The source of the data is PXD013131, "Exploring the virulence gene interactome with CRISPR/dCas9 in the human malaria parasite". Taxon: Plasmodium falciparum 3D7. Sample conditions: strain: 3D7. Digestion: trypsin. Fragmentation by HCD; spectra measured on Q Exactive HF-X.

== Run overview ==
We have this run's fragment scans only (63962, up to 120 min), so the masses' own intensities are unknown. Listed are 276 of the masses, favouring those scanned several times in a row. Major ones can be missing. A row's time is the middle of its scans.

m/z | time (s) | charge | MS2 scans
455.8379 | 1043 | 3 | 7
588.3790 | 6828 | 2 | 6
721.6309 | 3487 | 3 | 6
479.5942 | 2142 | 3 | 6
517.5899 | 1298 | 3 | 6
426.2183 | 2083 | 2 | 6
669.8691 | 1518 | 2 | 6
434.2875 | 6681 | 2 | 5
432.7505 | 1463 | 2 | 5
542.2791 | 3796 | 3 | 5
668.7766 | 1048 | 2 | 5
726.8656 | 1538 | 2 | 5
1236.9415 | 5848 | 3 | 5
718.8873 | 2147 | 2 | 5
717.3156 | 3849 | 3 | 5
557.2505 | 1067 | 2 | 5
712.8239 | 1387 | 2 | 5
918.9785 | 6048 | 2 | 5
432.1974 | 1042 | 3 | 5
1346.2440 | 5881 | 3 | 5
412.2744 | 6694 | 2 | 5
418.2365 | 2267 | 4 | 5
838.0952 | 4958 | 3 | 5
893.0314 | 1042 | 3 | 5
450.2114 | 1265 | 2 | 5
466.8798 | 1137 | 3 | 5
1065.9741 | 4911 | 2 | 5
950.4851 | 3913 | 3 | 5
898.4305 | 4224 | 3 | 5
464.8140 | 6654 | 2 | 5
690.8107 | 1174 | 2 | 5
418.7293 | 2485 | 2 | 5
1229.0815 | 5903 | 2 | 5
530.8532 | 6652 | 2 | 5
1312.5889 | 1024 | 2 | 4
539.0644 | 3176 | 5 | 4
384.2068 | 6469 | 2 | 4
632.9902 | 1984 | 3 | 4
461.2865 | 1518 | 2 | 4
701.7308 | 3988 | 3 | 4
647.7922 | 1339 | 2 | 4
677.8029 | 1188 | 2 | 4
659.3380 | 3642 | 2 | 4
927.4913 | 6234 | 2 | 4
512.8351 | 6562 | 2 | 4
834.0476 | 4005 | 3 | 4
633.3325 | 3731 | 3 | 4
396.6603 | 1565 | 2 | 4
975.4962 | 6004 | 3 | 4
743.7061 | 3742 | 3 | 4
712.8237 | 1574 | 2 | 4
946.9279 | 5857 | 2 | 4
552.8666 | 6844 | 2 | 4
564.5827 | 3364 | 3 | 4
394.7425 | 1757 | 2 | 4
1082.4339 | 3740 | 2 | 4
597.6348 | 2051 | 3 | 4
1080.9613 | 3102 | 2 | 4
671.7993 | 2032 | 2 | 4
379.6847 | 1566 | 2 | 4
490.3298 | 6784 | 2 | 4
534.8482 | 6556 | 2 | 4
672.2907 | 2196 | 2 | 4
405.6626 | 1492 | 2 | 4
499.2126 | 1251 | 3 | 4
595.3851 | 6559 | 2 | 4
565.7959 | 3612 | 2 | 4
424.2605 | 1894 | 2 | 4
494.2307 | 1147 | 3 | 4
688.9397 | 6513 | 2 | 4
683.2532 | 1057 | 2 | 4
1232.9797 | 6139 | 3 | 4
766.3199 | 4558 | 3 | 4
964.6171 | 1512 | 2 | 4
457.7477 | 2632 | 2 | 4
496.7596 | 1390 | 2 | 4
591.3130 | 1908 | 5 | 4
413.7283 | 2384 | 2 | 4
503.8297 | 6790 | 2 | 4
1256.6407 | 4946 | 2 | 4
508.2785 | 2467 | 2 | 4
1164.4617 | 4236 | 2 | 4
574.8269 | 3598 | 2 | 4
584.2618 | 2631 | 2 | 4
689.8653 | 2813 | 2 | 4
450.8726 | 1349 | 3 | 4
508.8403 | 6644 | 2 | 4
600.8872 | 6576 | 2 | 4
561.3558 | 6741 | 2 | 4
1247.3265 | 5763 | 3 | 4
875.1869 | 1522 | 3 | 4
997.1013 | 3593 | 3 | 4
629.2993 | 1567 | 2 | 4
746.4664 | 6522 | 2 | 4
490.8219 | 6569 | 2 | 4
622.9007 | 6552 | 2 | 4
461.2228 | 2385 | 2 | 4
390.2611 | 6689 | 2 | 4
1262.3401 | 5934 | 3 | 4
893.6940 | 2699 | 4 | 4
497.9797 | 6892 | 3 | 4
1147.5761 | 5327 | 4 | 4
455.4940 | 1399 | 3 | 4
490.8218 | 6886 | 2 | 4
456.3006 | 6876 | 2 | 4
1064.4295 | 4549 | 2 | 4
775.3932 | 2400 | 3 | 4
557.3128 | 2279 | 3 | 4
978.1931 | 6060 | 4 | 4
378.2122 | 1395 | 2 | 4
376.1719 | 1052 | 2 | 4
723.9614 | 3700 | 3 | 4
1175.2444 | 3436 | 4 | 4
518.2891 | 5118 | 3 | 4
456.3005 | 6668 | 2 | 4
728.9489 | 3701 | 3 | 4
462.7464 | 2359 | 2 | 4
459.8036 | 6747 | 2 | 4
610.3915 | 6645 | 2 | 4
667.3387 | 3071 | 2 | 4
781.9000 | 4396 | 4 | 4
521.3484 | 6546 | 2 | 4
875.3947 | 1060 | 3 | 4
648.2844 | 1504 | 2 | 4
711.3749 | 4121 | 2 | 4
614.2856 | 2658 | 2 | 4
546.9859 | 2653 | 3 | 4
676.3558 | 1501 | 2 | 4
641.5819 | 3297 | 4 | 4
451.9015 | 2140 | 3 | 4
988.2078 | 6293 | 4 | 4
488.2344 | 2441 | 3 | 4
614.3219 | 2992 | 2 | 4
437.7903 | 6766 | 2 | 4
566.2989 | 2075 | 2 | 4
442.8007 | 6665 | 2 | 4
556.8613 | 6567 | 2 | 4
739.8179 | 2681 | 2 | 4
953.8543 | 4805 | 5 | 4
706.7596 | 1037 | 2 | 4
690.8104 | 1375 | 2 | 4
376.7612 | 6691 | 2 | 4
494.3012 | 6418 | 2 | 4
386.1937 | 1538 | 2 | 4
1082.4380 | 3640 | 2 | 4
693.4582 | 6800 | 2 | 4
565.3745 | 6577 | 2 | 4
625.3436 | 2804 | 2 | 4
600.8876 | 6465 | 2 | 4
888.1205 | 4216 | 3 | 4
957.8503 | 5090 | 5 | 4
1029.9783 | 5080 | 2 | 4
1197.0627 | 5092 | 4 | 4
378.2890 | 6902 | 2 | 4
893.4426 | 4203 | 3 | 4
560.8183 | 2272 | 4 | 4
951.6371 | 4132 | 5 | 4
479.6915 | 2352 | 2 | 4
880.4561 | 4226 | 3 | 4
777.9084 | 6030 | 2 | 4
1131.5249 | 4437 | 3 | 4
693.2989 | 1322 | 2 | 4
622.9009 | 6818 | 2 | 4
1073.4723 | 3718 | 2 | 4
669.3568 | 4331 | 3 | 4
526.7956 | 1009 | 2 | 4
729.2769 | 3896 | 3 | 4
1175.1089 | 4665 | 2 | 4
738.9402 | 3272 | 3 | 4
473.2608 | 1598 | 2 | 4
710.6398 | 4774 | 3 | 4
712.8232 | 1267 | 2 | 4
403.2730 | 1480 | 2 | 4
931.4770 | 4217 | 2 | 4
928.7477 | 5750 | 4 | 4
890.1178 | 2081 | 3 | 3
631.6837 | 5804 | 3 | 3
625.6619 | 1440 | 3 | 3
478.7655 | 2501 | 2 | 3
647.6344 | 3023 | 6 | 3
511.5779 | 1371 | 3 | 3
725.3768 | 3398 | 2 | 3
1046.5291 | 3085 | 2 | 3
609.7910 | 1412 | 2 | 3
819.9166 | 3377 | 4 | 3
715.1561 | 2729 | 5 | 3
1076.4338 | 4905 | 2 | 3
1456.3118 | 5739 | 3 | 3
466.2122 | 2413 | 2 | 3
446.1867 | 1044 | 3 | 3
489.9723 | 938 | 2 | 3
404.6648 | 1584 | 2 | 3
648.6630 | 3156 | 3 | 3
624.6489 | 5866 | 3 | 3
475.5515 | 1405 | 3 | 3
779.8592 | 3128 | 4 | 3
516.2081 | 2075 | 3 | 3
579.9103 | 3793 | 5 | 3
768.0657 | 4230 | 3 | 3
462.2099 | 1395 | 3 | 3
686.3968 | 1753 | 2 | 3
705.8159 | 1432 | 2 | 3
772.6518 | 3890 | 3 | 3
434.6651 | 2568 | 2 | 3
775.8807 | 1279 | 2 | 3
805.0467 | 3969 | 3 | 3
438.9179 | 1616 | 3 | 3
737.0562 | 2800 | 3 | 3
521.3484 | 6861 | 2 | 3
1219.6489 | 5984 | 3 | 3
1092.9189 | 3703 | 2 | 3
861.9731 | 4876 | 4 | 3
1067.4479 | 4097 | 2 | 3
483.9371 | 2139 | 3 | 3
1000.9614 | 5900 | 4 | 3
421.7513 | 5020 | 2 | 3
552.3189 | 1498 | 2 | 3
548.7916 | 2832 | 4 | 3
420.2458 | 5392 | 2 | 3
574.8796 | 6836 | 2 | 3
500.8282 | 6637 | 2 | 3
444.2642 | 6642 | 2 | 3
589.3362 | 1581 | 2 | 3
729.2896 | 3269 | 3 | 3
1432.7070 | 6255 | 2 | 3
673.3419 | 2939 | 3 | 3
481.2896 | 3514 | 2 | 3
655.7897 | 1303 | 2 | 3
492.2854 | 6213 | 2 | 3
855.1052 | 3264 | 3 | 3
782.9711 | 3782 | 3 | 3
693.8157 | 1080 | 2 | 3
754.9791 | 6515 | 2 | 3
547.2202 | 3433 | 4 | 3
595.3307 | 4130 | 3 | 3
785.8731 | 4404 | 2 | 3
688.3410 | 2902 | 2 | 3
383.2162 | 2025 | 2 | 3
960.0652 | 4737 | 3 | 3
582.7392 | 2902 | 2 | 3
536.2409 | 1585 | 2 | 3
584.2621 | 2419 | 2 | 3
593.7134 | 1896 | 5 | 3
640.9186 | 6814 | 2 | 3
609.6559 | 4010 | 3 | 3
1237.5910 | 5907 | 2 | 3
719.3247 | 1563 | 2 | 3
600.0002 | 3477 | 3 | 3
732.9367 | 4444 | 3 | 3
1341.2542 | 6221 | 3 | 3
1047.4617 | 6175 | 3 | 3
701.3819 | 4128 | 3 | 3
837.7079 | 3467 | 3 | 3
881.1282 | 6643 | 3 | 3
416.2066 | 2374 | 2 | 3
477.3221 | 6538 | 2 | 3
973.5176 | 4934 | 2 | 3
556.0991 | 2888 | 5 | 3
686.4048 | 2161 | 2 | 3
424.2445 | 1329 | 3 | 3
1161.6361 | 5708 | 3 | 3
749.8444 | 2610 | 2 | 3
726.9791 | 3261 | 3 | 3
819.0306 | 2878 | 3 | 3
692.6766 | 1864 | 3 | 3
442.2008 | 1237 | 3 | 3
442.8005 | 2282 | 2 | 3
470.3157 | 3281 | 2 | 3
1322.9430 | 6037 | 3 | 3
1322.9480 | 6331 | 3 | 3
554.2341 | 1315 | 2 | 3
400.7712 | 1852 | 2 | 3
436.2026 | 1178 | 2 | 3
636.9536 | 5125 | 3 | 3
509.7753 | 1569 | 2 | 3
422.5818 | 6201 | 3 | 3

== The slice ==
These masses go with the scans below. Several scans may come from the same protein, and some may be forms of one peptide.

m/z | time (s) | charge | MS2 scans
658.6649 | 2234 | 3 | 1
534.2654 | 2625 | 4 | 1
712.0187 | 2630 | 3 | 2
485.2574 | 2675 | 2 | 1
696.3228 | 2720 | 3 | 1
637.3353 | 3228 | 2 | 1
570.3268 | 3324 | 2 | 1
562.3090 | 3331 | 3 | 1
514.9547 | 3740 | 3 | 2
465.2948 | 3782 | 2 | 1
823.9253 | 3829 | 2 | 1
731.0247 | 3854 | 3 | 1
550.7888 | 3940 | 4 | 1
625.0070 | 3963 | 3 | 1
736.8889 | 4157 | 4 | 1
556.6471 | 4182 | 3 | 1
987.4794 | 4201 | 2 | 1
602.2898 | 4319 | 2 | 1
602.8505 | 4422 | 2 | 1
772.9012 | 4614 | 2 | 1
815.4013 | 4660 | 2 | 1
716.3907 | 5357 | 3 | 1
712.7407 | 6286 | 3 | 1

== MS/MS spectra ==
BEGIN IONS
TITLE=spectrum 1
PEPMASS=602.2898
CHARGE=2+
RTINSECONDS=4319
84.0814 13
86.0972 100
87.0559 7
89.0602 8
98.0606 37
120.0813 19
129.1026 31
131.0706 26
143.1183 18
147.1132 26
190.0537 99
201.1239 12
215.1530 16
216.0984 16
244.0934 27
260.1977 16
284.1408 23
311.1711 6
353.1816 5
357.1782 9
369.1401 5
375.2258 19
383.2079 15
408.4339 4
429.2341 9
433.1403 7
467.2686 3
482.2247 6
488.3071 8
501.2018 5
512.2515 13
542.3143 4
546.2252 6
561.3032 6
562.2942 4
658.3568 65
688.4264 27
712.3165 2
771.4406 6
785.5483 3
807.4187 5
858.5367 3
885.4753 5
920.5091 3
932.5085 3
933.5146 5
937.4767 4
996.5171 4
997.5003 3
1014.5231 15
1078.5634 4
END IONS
Interpreted peaks: 147.1132 [y1+], 375.2258 [y3+], 561.3032 [y4+], 658.3568 [y5+], 771.4406 [y6+], 885.4753 [y7+], 1014.5231 [y8+], 190.0537 [b1+], 433.1403 [b3+], 546.2252 [b4+], 129.1026 [y1-H2O+], 996.5171 [y8-H2O+], 997.5003 [y8-NH3+], 369.1401 [b3-CH4SO+], 482.2247 [b4-CH4SO+], 216.0984 [internal-EN-CO], 244.0934 [internal-EN], 284.1408 [internal-PW], 357.1782 [internal-ENI], 383.2079 [internal-PWV], 512.2515 [internal-PWVE], 84.0814 [imm. K-NH3], 86.0972 [imm. L/I], 87.0559 [imm. N]
Best candidate: (ac)-M(ox)ENIPWVEK
Estimated confidence: almost certain
Protein: Replication factor C subunit 2, putative (PF3D7_0218000, O96260)

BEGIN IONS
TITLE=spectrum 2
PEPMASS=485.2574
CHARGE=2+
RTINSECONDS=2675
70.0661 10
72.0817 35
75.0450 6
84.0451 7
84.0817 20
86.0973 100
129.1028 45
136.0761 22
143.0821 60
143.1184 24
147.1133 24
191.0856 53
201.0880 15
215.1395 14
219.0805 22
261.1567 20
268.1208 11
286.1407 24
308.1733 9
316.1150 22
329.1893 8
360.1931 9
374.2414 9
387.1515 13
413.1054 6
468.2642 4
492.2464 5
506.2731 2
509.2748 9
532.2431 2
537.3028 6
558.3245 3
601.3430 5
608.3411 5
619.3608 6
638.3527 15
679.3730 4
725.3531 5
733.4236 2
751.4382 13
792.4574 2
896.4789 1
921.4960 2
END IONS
Interpreted peaks: 147.1133 [y1+], 261.1567 [y2+], 374.2414 [y3+], 537.3028 [y4+], 638.3527 [y5+], 751.4382 [y6+], 219.0805 [b2+], 129.1028 [y1-H2O+], 733.4236 [y6-H2O+], 191.0856 [a2+], 215.1395 [internal-LT], 492.2464 [internal-TYIN], 84.0817 [imm. K-NH3], 86.0973 [imm. L/I], 136.0761 [imm. Y]
Best candidate: SMLTYINK
Estimated confidence: almost certain
Protein: Uncharacterized protein (PF3D7_1013300, Q8IJR2)

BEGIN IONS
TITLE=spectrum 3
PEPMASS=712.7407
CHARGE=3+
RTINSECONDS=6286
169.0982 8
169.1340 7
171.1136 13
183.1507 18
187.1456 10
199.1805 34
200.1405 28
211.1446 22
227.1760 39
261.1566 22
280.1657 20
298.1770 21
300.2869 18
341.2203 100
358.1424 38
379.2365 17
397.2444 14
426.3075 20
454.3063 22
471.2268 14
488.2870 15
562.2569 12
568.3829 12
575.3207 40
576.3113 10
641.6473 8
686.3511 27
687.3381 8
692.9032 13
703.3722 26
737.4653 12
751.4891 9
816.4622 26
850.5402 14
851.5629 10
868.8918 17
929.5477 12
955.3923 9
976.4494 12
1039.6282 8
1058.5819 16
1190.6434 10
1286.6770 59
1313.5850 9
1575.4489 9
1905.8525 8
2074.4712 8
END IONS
Interpreted peaks: 261.1566 [y2+], 488.2870 [y4+], 575.3207 [y5+], 703.3722 [y6+], 816.4622 [y7+], 929.5477 [y8+], 1058.5819 [y9+], 1286.6770 [y11+], 227.1760 [b2+], 341.2203 [b3+], 454.3063 [b4+], 850.5402 [b8+], 686.3511 [y6-NH3+], 1190.6434 [b11-NH3+], 199.1805 [a2+], 426.3075 [a4+], 183.1507 [internal-IP-CO], 211.1446 [internal-IP], 280.1657 [internal-PLS-H2O], 298.1770 [internal-PLS], 358.1424 [internal-PME], 397.2444 [internal-PLSV], 471.2268 [internal-PMEL]
Best candidate: IINIPLSVPMELLQSVQNK
Estimated confidence: almost certain
Protein: EF-hand calcium-binding domain-containing protein, putative (PF3D7_1025000, Q8IJF4)

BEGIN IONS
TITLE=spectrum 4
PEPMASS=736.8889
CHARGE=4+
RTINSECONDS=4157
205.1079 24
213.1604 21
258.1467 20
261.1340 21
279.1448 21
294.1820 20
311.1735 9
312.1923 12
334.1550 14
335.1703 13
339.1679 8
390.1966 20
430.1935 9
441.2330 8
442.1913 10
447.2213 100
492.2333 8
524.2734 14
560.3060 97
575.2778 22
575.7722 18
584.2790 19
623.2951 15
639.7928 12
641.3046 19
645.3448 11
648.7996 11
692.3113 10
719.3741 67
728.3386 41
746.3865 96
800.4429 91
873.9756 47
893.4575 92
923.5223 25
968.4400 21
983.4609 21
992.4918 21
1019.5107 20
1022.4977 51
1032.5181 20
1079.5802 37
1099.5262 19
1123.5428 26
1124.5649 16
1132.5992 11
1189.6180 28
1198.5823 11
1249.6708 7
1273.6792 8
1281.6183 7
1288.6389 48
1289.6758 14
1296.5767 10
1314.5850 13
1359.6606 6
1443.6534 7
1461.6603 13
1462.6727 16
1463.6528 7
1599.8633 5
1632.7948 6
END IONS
Interpreted peaks: 1019.5107 [y8+], 1132.5992 [y9+], 1189.6180 [y10+], 1599.8633 [y14+], 800.4429 [y14++], 873.9756 [y15++], 923.5223 [y16++], 1099.5262 [b11+], 1198.5823 [b12+], 258.1467 [y4-H2O++], 339.1679 [b4-NH3+], 968.4400 [b10-H2O+], 294.1820 [internal-PTI-H2O], 312.1923 [internal-PTI], 441.2330 [internal-EPTI]
Best candidate: AGINSSEEPTIVFPTIVGIEKNDETKR
Estimated confidence: about even
Protein: Actin-like protein, putative (PF3D7_1110700, A0A143ZXR3), if the peptide is right

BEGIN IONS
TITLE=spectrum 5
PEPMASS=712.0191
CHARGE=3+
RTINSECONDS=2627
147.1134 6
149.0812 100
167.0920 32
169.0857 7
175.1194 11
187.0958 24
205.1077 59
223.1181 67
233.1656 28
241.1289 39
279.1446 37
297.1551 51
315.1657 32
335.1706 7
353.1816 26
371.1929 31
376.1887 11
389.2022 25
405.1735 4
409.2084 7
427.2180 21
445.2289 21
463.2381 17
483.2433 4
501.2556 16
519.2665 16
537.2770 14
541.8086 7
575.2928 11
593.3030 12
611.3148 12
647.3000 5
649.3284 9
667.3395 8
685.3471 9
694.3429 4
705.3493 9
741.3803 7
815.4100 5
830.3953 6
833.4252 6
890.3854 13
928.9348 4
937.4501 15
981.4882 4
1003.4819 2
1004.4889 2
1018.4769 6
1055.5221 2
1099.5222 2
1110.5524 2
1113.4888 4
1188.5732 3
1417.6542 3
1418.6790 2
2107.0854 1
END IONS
Interpreted peaks: 175.1194 [y1+], 405.1735 [y3+], 647.3000 [y5+], 890.3854 [y7+], 1018.4769 [y8+], 1188.5732 [y10+], 1417.6542 [y12+], 830.3953 [y14++], 937.4501 [y16++], 376.1887 [b3+], 1003.4819 [b9+], 928.9348 [y16-NH3++], 233.1656 [a2+], 1004.4889 [b9+ 13C]
Best candidate: FLDVNKDNGLKNEELDDR
Estimated confidence: highly likely
Protein: P-type Ca(2+) transporter (PF3D7_0106300, Q76NN8)

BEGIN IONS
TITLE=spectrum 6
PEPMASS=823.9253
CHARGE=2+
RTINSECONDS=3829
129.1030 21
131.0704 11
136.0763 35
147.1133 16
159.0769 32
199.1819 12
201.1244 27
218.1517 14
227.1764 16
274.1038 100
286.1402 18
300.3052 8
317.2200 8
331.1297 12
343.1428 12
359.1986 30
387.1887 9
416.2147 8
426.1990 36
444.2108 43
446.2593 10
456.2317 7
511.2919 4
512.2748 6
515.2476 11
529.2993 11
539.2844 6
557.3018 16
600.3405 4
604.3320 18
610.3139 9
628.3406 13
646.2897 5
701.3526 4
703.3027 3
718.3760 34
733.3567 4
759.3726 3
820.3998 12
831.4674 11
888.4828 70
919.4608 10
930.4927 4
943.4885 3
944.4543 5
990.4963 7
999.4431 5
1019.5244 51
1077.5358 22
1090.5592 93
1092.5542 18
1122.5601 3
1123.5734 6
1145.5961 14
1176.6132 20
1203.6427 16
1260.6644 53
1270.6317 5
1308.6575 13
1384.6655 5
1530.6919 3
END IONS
Interpreted peaks: 147.1133 [y1+], 218.1517 [y2+], 317.2200 [y3+], 446.2593 [y4+], 604.3320 [y6+], 718.3760 [y7+], 831.4674 [y8+], 888.4828 [y9+], 1019.5244 [y10+], 1090.5592 [y11+], 1203.6427 [y12+], 1260.6644 [y13+], 159.0769 [b2+], 274.1038 [b3+], 387.1887 [b4+], 444.2108 [b5+], 759.3726 [b8+], 129.1030 [y1-H2O+], 201.1244 [y2-NH3+], 529.2993 [y5-H2O+], 701.3526 [y7-NH3+], 426.1990 [b5-H2O+], 539.2844 [b6-H2O+], 416.2147 [a5+], 286.1402 [internal-DIG]
Best candidate: SADIGIAMGINGTEVAK
Estimated confidence: almost certain
Protein: P-type Ca(2+) transporter (PF3D7_0106300, Q76NN8)

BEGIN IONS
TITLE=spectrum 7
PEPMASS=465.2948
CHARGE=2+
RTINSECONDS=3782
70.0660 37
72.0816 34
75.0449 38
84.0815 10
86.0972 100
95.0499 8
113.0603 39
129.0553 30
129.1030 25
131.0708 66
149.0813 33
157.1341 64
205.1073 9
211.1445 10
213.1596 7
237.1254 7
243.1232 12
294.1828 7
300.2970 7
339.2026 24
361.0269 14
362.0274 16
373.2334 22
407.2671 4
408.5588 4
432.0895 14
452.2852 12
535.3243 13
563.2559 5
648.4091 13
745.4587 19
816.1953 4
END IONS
Interpreted peaks: 294.1828 [y2+], 407.2671 [y3+], 535.3243 [y4+], 648.4091 [y5+], 745.4587 [y6+], 373.2334 [y6++], 129.1030 [y1-H2O+], 157.1341 [a2+], 339.2026 [internal-PIQ], 452.2852 [internal-IPIQ], 70.0660 [imm. P], 84.0815 [imm. K-NH3], 86.0972 [imm. L/I]
Best candidate: AIPIQIFK
Estimated confidence: almost certain
Protein: DNA-directed DNA polymerase (PF3D7_0630300, C6KTD8)

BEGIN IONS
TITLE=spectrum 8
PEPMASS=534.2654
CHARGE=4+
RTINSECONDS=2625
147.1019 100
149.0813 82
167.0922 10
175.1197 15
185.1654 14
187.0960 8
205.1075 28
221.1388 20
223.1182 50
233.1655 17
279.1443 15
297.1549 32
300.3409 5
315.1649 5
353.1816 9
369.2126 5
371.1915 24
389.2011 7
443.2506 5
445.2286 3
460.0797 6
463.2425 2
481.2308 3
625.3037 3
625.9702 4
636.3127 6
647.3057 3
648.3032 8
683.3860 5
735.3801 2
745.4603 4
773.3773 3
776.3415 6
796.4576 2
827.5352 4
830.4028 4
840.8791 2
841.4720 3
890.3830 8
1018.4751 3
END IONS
The same neutral mass as scan 5, at another charge and at about the same time. Shared peaks include that scan's y1+, y5+, y7+, y8+ and y14++.
Interpreted peaks: 175.1197 [y1+], 647.3057 [y5+], 776.3415 [y6+], 890.3830 [y7+], 1018.4751 [y8+], 773.3773 [y13++], 830.4028 [y14++], 625.3037 [y16+++], 735.3801 [b13-H2O++], 233.1655 [a2+]
Best candidate: FLDVNKDNGLKNEELDDR
Estimated confidence: highly likely
Protein: P-type Ca(2+) transporter (PF3D7_0106300, Q76NN8)

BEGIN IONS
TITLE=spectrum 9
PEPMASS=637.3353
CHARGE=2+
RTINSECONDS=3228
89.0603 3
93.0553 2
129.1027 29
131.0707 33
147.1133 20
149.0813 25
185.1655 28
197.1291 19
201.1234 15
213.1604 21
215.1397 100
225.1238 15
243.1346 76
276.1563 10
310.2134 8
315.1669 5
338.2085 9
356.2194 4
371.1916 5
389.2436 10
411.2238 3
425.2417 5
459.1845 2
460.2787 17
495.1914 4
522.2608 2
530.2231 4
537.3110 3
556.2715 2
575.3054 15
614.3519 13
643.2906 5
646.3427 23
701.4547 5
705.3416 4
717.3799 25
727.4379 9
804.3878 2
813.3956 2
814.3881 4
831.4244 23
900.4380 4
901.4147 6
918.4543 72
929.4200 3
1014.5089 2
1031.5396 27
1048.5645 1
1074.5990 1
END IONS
Interpreted peaks: 147.1133 [y1+], 276.1563 [y2+], 389.2436 [y3+], 460.2787 [y4+], 575.3054 [y5+], 646.3427 [y6+], 717.3799 [y7+], 831.4244 [y8+], 918.4543 [y9+], 1031.5396 [y10+], 243.1346 [b2+], 356.2194 [b3+], 129.1027 [y1-H2O+], 900.4380 [y9-H2O+], 1014.5089 [y10-NH3+], 225.1238 [b2-H2O+], 338.2085 [b3-H2O+], 425.2417 [b4-H2O+], 215.1397 [a2+], 201.1234 [internal-IS], 315.1669 [internal-ISN], 371.1916 [internal-ADAL]
Best candidate: ELISNAADALEK
Estimated confidence: almost certain
Protein: Endoplasmin, putative (PF3D7_1222300, Q8I0V4)

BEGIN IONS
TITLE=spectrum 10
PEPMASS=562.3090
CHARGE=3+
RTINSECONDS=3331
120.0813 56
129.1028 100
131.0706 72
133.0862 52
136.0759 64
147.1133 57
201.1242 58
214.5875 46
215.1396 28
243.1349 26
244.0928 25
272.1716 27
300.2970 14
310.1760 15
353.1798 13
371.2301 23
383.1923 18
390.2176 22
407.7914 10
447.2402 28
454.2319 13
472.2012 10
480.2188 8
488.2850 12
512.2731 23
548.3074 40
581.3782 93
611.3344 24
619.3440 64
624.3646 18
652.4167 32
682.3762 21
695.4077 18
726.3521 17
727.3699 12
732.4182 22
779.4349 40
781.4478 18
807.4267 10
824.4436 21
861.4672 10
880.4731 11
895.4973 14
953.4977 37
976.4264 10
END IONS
Interpreted peaks: 147.1133 [y1+], 548.3074 [y5+], 619.3440 [y6+], 310.1760 [y6++], 732.4182 [y7+], 861.4672 [y8+], 624.3646 [b6+], 695.4077 [b7+], 824.4436 [b8+], 953.4977 [b9+], 129.1028 [y1-H2O+], 807.4267 [b8-NH3+], 383.1923 [internal-PADV], 454.2319 [internal-PADVA]
Best candidate: KLPADVAEELATTAQK
Estimated confidence: highly likely
Protein: Fructose-bisphosphate aldolase (FBPA, Q7KQL9)

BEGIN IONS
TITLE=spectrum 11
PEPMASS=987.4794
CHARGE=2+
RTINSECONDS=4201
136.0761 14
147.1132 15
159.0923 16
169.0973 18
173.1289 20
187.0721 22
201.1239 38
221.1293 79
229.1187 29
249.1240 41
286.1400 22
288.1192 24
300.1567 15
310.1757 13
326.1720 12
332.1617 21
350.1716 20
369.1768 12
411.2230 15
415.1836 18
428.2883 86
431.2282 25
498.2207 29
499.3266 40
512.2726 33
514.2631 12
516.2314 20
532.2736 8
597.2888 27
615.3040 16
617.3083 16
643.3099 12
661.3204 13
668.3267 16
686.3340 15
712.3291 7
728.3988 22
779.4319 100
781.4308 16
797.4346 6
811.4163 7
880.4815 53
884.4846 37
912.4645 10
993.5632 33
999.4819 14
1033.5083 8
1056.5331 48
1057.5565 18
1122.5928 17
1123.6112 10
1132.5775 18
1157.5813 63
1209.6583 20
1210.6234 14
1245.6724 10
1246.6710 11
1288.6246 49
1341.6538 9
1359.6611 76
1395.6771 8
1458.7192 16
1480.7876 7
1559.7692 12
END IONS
Interpreted peaks: 147.1132 [y1+], 428.2883 [y4+], 499.3266 [y5+], 728.3988 [y7+], 884.4846 [y9+], 1056.5331 [y11+], 1157.5813 [y12+], 1288.6246 [y13+], 1359.6611 [y14+], 1458.7192 [y15+], 1559.7692 [y16+], 229.1187 [b2+], 286.1400 [b3+], 415.1836 [b4+], 516.2314 [b5+], 615.3040 [b6+], 686.3340 [b7+], 1341.6538 [y14-H2O+], 498.2207 [b5-H2O+], 597.2888 [b6-H2O+], 668.3267 [b7-H2O+], 201.1239 [a2+], 169.0973 [internal-AP], 187.0721 [internal-GE], 288.1192 [internal-GET], 300.1567 [internal-LGE]
Best candidate: DLGETVAMTGDGVNDAPALK
Estimated confidence: almost certain
Protein: P-type Ca(2+) transporter (PF3D7_0106300, Q76NN8)

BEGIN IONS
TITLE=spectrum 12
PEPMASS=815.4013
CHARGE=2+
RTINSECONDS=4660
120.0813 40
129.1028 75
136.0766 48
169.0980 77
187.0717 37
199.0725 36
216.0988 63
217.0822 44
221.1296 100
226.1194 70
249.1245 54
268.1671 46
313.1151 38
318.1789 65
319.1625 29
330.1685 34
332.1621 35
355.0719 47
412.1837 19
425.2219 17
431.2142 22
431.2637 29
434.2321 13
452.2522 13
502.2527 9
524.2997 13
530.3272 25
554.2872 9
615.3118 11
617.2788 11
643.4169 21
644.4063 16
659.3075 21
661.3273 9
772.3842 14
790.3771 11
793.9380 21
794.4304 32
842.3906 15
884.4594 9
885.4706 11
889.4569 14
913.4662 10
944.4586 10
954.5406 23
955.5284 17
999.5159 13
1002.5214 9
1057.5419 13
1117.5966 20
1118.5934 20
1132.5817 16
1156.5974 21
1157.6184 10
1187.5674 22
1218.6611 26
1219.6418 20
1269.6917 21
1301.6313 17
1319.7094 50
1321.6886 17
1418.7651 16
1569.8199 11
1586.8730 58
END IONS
Interpreted peaks: 659.3075 [y5+], 772.3842 [y6+], 885.4706 [y7+], 999.5159 [y8+], 1187.5674 [y10+], 1301.6313 [y11+], 216.0988 [b2+], 129.1028 [y1-H2O+], 434.2321 [y7-H2O++], 199.0725 [b2-NH3+], 425.2219 [b4-H2O+], 120.0813 [imm. F], 136.0766 [imm. Y]
Best candidate: TNLNGMNLIDFYSK
Estimated confidence: almost certain
Protein: Phenylalanine--tRNA ligase beta subunit (PF3D7_1104000, Q8IIW2)

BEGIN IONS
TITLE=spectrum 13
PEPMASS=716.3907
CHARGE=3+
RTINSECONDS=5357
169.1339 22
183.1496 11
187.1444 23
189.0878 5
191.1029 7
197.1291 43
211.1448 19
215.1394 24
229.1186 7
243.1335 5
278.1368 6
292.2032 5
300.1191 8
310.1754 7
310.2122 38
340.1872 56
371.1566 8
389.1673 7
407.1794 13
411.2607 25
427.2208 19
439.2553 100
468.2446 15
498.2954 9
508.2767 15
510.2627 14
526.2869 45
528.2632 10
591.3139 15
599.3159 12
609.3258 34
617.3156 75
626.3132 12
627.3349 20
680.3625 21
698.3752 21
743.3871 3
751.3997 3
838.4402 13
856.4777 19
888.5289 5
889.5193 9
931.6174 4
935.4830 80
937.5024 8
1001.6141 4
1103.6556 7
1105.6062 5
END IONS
Interpreted peaks: 310.1754 [y2+], 751.3997 [y6+], 838.4402 [y7+], 935.4830 [y8+], 468.2446 [y8++], 215.1394 [b2+], 856.4777 [b8+], 197.1291 [b2-H2O+], 310.2122 [b3-H2O+], 187.1444 [a2+], 300.1191 [internal-PSD], 626.3132 [internal-PSDNIV]
Best candidate: ITLNSVLDVSGLPSDNIVYK
Estimated confidence: highly likely
Protein: Replication factor C subunit 2, putative (PF3D7_0218000, O96260)

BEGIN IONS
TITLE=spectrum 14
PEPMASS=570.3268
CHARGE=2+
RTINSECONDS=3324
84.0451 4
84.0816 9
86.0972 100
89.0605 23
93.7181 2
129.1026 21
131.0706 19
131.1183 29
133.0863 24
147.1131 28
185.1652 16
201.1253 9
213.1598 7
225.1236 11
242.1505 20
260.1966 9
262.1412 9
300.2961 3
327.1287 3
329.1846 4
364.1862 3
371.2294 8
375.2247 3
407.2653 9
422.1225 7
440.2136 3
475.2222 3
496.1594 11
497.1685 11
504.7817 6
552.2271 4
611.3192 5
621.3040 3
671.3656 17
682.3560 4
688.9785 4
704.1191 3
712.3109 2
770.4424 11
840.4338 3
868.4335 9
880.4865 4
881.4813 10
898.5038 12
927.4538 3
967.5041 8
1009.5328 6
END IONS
Interpreted peaks: 147.1131 [y1+], 260.1966 [y2+], 407.2653 [y3+], 770.4424 [y6+], 898.5038 [y7+], 242.1505 [b2+], 129.1026 [y1-H2O+], 880.4865 [y7-H2O+], 881.4813 [y7-NH3+], 1009.5328 [y8-NH3+], 504.7817 [y8-H2O++], 225.1236 [b2-NH3+], 440.2136 [b4-NH3+], 201.1253 [internal-SI], 329.1846 [internal-QSI], 364.1862 [internal-SIY], 84.0451 [imm. Q-NH3], 84.0816 [imm. K-NH3], 86.0972 [imm. L/I]
Best candidate: LQQSIYFIK
Estimated confidence: almost certain
Protein: Uncharacterized protein (PF3D7_1013300, Q8IJR2)

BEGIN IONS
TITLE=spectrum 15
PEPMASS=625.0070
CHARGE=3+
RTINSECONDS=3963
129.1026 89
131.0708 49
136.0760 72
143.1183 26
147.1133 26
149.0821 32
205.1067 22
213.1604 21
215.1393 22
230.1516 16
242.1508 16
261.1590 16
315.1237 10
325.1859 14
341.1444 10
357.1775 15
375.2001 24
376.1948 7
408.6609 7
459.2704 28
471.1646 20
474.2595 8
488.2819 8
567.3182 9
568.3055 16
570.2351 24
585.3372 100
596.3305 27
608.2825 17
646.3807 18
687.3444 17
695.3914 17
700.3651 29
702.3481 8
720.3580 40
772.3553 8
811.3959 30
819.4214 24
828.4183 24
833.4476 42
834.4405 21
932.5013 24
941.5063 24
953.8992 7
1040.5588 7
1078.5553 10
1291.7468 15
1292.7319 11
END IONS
Interpreted peaks: 147.1133 [y1+], 261.1590 [y2+], 375.2001 [y3+], 488.2819 [y4+], 585.3372 [y5+], 700.3651 [y6+], 828.4183 [y7+], 941.5063 [y8+], 1040.5588 [y9+], 720.3580 [b6+], 833.4476 [b7+], 932.5013 [b8+], 129.1026 [y1-H2O+], 568.3055 [y5-NH3+], 811.3959 [y7-NH3+], 702.3481 [b6-H2O+], 325.1859 [internal-PLN], 341.1444 [internal-QDP], 357.1775 [internal-LQD]
Best candidate: ISKEDFIVLQDPLNNK
Estimated confidence: almost certain
Protein: Peptidyl-prolyl cis-trans isomerase (PF3D7_0930600.1, Q8I2K8)

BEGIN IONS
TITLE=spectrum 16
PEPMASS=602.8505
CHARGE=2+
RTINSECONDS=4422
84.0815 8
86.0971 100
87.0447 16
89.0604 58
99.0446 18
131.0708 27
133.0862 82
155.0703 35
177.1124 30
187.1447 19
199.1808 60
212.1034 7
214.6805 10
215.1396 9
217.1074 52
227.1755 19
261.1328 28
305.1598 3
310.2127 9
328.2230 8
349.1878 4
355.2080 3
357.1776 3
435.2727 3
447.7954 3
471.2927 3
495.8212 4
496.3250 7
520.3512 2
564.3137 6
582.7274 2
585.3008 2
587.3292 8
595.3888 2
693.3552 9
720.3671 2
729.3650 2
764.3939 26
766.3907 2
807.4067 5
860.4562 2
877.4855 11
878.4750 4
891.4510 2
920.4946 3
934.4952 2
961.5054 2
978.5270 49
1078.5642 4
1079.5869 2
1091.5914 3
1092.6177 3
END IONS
Interpreted peaks: 435.2727 [y3+], 564.3137 [y4+], 693.3552 [y5+], 764.3939 [y6+], 877.4855 [y7+], 978.5270 [y8+], 227.1755 [b2+], 328.2230 [b3+], 860.4562 [y7-NH3+], 961.5054 [y8-NH3+], 310.2127 [b3-H2O+], 199.1808 [a2+], 86.0971 [imm. L/I]
Best candidate: IITIAEEFIR
Estimated confidence: almost certain
Protein: histidine--tRNA ligase (PF3D7_1445100, Q8IL22)

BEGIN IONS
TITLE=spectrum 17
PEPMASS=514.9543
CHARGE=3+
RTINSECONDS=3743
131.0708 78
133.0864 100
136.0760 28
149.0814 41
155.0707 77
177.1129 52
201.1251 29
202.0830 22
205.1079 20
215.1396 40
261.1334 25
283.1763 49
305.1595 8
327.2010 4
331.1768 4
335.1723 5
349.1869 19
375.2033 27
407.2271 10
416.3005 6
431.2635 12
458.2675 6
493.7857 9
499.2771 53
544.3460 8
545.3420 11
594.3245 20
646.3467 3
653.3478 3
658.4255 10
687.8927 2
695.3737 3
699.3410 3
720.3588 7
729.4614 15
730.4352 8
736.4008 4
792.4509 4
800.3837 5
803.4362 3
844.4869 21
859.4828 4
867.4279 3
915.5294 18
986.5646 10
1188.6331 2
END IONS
Relative to scan 9, this peptide measures about 269.19 Da heavier. Moved by the same mass: that scan's y1+ to 416.3005 (y3+ here), y2+ to 545.3420 (y4+ here), y3+ to 658.4255 (y5+ here), y4+ to 729.4614 (y6+ here), y5+ to 844.4869 (y7+ here).
Interpreted peaks: 416.3005 [y3+], 545.3420 [y4+], 658.4255 [y5+], 729.4614 [y6+], 844.4869 [y7+], 915.5294 [y8+], 458.2675 [y8++], 986.5646 [y9+], 493.7857 [y9++], 594.3245 [y11++], 867.4279 [b9-H2O+], 215.1396 [a2+]
Best candidate: ELISNAADALEKIR
Estimated confidence: almost certain
Protein: Endoplasmin, putative (PF3D7_1222300, Q8I0V4)

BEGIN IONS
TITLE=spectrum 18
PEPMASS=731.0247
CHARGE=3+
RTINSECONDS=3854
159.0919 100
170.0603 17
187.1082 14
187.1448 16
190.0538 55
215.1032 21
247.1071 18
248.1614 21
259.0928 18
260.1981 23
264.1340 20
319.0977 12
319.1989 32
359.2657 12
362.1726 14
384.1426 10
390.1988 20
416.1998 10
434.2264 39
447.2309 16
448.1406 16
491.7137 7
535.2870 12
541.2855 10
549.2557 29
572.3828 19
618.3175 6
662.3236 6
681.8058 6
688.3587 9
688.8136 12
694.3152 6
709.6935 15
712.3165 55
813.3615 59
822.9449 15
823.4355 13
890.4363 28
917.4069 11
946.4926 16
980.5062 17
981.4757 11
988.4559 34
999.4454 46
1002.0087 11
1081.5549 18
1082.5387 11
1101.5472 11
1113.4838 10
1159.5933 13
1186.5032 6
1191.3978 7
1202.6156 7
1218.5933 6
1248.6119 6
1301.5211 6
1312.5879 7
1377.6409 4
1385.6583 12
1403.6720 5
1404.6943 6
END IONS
Interpreted peaks: 260.1981 [y2+], 359.2657 [y3+], 980.5062 [y8+], 1081.5549 [y9+], 1218.5933 [y10+], 1403.6720 [y12+], 822.9449 [y14++], 190.0538 [b1+], 319.0977 [b2+], 448.1406 [b3+], 1385.6583 [y12-H2O+], 384.1426 [b3-CH4SO+], 709.6935 [p-CH4SO+++]
Best candidate: (ac)-M(ox)EEVIKNAHTYDVEDVLK
Estimated confidence: almost certain
Protein: P-type Ca(2+) transporter (PF3D7_0106300, Q76NN8)

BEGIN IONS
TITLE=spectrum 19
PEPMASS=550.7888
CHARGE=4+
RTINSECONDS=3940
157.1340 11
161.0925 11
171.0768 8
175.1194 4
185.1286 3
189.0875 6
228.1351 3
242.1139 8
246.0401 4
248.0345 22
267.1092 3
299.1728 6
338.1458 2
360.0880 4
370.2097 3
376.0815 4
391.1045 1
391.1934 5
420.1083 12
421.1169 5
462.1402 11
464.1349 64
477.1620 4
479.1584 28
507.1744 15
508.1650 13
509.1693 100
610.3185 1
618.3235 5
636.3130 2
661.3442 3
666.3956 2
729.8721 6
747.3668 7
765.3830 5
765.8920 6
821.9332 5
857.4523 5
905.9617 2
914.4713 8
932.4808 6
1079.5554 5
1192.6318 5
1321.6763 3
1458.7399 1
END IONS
Interpreted peaks: 175.1194 [y1+], 391.1934 [y3+], 618.3235 [y5+], 747.3668 [y6+], 932.4808 [y8+], 1079.5554 [y9+], 1192.6318 [y10+], 1321.6763 [y11+], 661.3442 [y11++], 1458.7399 [y12+], 729.8721 [y12++], 765.3830 [y13++], 821.9332 [y14++], 857.4523 [y15++], 914.4713 [y16++], 189.0875 [b2+], 905.9617 [y16-NH3++], 171.0768 [b2-H2O+], 242.1139 [b3-H2O+], 161.0925 [a2+], 299.1728 [internal-AIN], 338.1458 [internal-AHE], 370.2097 [internal-AINA]
Best candidate: TSAINALAHELFGKENISER
Estimated confidence: almost certain
Protein: Replication factor C subunit 2, putative (PF3D7_0218000, O96260)

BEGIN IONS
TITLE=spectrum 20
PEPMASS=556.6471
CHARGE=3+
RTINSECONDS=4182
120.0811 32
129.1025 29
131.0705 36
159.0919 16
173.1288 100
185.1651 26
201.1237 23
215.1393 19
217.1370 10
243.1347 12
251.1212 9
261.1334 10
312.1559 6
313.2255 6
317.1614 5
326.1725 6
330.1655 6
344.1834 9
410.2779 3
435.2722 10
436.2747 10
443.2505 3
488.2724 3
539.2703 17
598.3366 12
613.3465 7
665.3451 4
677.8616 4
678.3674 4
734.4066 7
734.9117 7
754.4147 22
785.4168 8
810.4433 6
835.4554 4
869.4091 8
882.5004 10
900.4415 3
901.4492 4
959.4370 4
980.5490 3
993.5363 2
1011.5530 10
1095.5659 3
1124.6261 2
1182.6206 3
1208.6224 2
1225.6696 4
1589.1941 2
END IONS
Interpreted peaks: 754.4147 [y6+], 882.5004 [y7+], 1124.6261 [y9+], 1225.6696 [y10+], 613.3465 [y10++], 677.8616 [y11++], 734.4066 [y12++], 201.1237 [b2+], 443.2505 [b4+], 1011.5530 [b9+], 129.1025 [y1-H2O+], 993.5363 [y8-H2O+], 173.1288 [a2+], 215.1393 [internal-TI], 243.1347 [internal-IE], 120.0811 [imm. F], 678.3674 [y11++ 13C], 734.9117 [y12++ 13C]
Best candidate: SIIETIEKPYSFIK
Estimated confidence: almost certain
Protein: Protein transport protein SEC22 (PF3D7_0320100, O97323)

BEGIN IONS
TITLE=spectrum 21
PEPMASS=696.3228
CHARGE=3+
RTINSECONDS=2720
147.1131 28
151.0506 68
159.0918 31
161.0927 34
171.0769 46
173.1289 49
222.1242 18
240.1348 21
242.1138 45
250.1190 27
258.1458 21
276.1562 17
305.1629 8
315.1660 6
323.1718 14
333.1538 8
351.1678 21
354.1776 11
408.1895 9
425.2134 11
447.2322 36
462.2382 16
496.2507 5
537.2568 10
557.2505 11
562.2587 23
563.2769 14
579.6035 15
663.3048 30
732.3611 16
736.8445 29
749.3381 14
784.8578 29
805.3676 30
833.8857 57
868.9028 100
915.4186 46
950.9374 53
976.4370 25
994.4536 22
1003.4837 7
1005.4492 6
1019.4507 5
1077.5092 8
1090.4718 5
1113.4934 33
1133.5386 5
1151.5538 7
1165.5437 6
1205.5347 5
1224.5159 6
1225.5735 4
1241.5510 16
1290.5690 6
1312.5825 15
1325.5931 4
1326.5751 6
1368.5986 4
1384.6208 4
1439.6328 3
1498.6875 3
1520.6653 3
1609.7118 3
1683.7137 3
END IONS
Interpreted peaks: none
Best candidate: no reliable match

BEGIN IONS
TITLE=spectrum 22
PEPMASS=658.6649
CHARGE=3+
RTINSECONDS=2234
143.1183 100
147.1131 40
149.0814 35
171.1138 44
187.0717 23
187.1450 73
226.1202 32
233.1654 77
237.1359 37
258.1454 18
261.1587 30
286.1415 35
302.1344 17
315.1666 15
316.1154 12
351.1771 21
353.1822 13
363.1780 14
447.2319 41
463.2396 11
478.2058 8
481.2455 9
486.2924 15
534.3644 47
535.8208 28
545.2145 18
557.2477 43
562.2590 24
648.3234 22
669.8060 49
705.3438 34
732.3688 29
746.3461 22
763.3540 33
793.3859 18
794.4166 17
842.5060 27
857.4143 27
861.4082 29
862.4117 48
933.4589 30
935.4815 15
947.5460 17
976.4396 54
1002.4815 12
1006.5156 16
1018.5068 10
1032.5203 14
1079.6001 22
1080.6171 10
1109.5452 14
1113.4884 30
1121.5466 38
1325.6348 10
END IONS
Interpreted peaks: 147.1131 [y1+], 746.3461 [y6+], 793.3859 [y13++], 261.1587 [b2+], 1002.4815 [b8+], 857.4143 [b14++], 233.1654 [a2+]
Best candidate: FLQNNDRNILQNNENK
Estimated confidence: highly likely
Protein: EF-hand calcium-binding domain-containing protein, putative (PF3D7_1025000, Q8IJF4)

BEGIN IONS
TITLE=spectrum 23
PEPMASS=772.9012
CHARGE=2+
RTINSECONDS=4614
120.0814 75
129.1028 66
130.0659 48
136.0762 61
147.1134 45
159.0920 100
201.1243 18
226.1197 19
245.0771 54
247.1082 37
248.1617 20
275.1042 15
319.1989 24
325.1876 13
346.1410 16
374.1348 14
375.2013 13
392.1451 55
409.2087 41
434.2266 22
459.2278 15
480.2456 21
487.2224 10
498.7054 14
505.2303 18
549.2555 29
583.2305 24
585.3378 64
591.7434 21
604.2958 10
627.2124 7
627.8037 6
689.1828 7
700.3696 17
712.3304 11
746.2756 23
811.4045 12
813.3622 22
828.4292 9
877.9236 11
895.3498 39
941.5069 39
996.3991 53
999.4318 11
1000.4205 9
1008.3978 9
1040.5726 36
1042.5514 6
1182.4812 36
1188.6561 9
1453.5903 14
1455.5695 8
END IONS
Compared with scan 15, the neutral mass is about 328.21 Da lighter. Recurring here: scan 15's y1+, y3+, y5+, y6+, y7+, y8+ and y9+. Shifted by that mass: scan 15's b6+ to 392.1451 (b3+ here), b7+ to 505.2303 (b4+ here), b8+ to 604.2958 (b5+ here).
Interpreted peaks: 147.1134 [y1+], 375.2013 [y3+], 585.3378 [y5+], 700.3696 [y6+], 828.4292 [y7+], 941.5069 [y8+], 1040.5726 [y9+], 245.0771 [b2+], 392.1451 [b3+], 505.2303 [b4+], 604.2958 [b5+], 129.1028 [y1-H2O+], 811.4045 [y7-NH3+], 374.1348 [b3-H2O+], 487.2224 [b4-H2O+], 325.1876 [internal-PLN], 120.0814 [imm. F]
Best candidate: EDFIVLQDPLNNK
Estimated confidence: almost certain
Protein: Peptidyl-prolyl cis-trans isomerase (PF3D7_0930600.1, Q8I2K8)

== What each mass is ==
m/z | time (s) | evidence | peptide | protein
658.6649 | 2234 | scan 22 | FLQNNDRNILQNNENK | EF-hand calcium-binding domain-containing protein, putative (Q8IJF4)
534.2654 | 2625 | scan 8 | FLDVNKDNGLKNEELDDR | P-type Ca(2+) transporter (Q76NN8)
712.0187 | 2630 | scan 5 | FLDVNKDNGLKNEELDDR | P-type Ca(2+) transporter (Q76NN8)
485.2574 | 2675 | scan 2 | SMLTYINK | Uncharacterized protein (Q8IJR2)
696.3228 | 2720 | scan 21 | not assigned | -
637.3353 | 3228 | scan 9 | ELISNAADALEK | Endoplasmin, putative (Q8I0V4)
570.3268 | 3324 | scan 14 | LQQSIYFIK | Uncharacterized protein (Q8IJR2)
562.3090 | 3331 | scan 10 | KLPADVAEELATTAQK | FBPA
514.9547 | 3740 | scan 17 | ELISNAADALEKIR | Endoplasmin, putative (Q8I0V4)
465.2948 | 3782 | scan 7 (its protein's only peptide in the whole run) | AIPIQIFK | DNA-directed DNA polymerase (C6KTD8) (rests on one peptide)
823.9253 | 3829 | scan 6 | SADIGIAMGINGTEVAK | P-type Ca(2+) transporter (Q76NN8)
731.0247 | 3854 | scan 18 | (ac)-M(ox)EEVIKNAHTYDVEDVLK | P-type Ca(2+) transporter (Q76NN8)
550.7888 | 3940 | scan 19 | TSAINALAHELFGKENISER | Replication factor C subunit 2, putative (O96260)
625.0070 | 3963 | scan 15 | ISKEDFIVLQDPLNNK | Peptidyl-prolyl cis-trans isomerase (Q8I2K8)
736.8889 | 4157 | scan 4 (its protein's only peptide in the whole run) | AGINSSEEPTIVFPTIVGIEKNDETKR (uncertain) | Actin-like protein, putative (A0A143ZXR3), if the peptide is right (rests on one peptide)
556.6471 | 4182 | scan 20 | SIIETIEKPYSFIK | Protein transport protein SEC22 (O97323)
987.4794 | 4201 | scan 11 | DLGETVAMTGDGVNDAPALK | P-type Ca(2+) transporter (Q76NN8)
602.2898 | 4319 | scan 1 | (ac)-M(ox)ENIPWVEK | Replication factor C subunit 2, putative (O96260)
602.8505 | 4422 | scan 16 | IITIAEEFIR | histidine--tRNA ligase (Q8IL22)
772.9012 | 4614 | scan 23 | EDFIVLQDPLNNK | Peptidyl-prolyl cis-trans isomerase (Q8I2K8)
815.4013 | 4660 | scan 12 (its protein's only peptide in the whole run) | TNLNGMNLIDFYSK | Phenylalanine--tRNA ligase beta subunit (Q8IIW2) (rests on one peptide)
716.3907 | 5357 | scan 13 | ITLNSVLDVSGLPSDNIVYK | Replication factor C subunit 2, putative (O96260)
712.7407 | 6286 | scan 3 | IINIPLSVPMELLQSVQNK | EF-hand calcium-binding domain-containing protein, putative (Q8IJF4)

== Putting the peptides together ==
- Scans 1, 13 and 19: 3 peptides of Replication factor C subunit 2, putative (PF3D7_0218000, O96260). These scans cover residues 1-9, 51-70 and 224-243 of its 330 residues.
- Scans 2 and 14: 2 peptides of Uncharacterized protein (PF3D7_1013300, Q8IJR2). These scans cover residues 201-209 and 505-512 of its 628 residues.
- Scans 3 and 22: 2 peptides of EF-hand calcium-binding domain-containing protein, putative (PF3D7_1025000, Q8IJF4). These scans cover residues 228-246 and 853-868 of its 980 residues.
- Scans 5, 6, 8, 11 and 18: 4 peptides of P-type Ca(2+) transporter (PF3D7_0106300, Q76NN8). These scans cover residues 1-36 and 904-940 of its 1228 residues.
- Scans 9 and 17: 2 peptides of Endoplasmin, putative (PF3D7_1222300, Q8I0V4). These scans cover residues 102-115 of its 821 residues.
- Scans 15 and 23: 2 peptides of Peptidyl-prolyl cis-trans isomerase (PF3D7_0930600.1, Q8I2K8). These scans cover residues 148-163 of its 609 residues.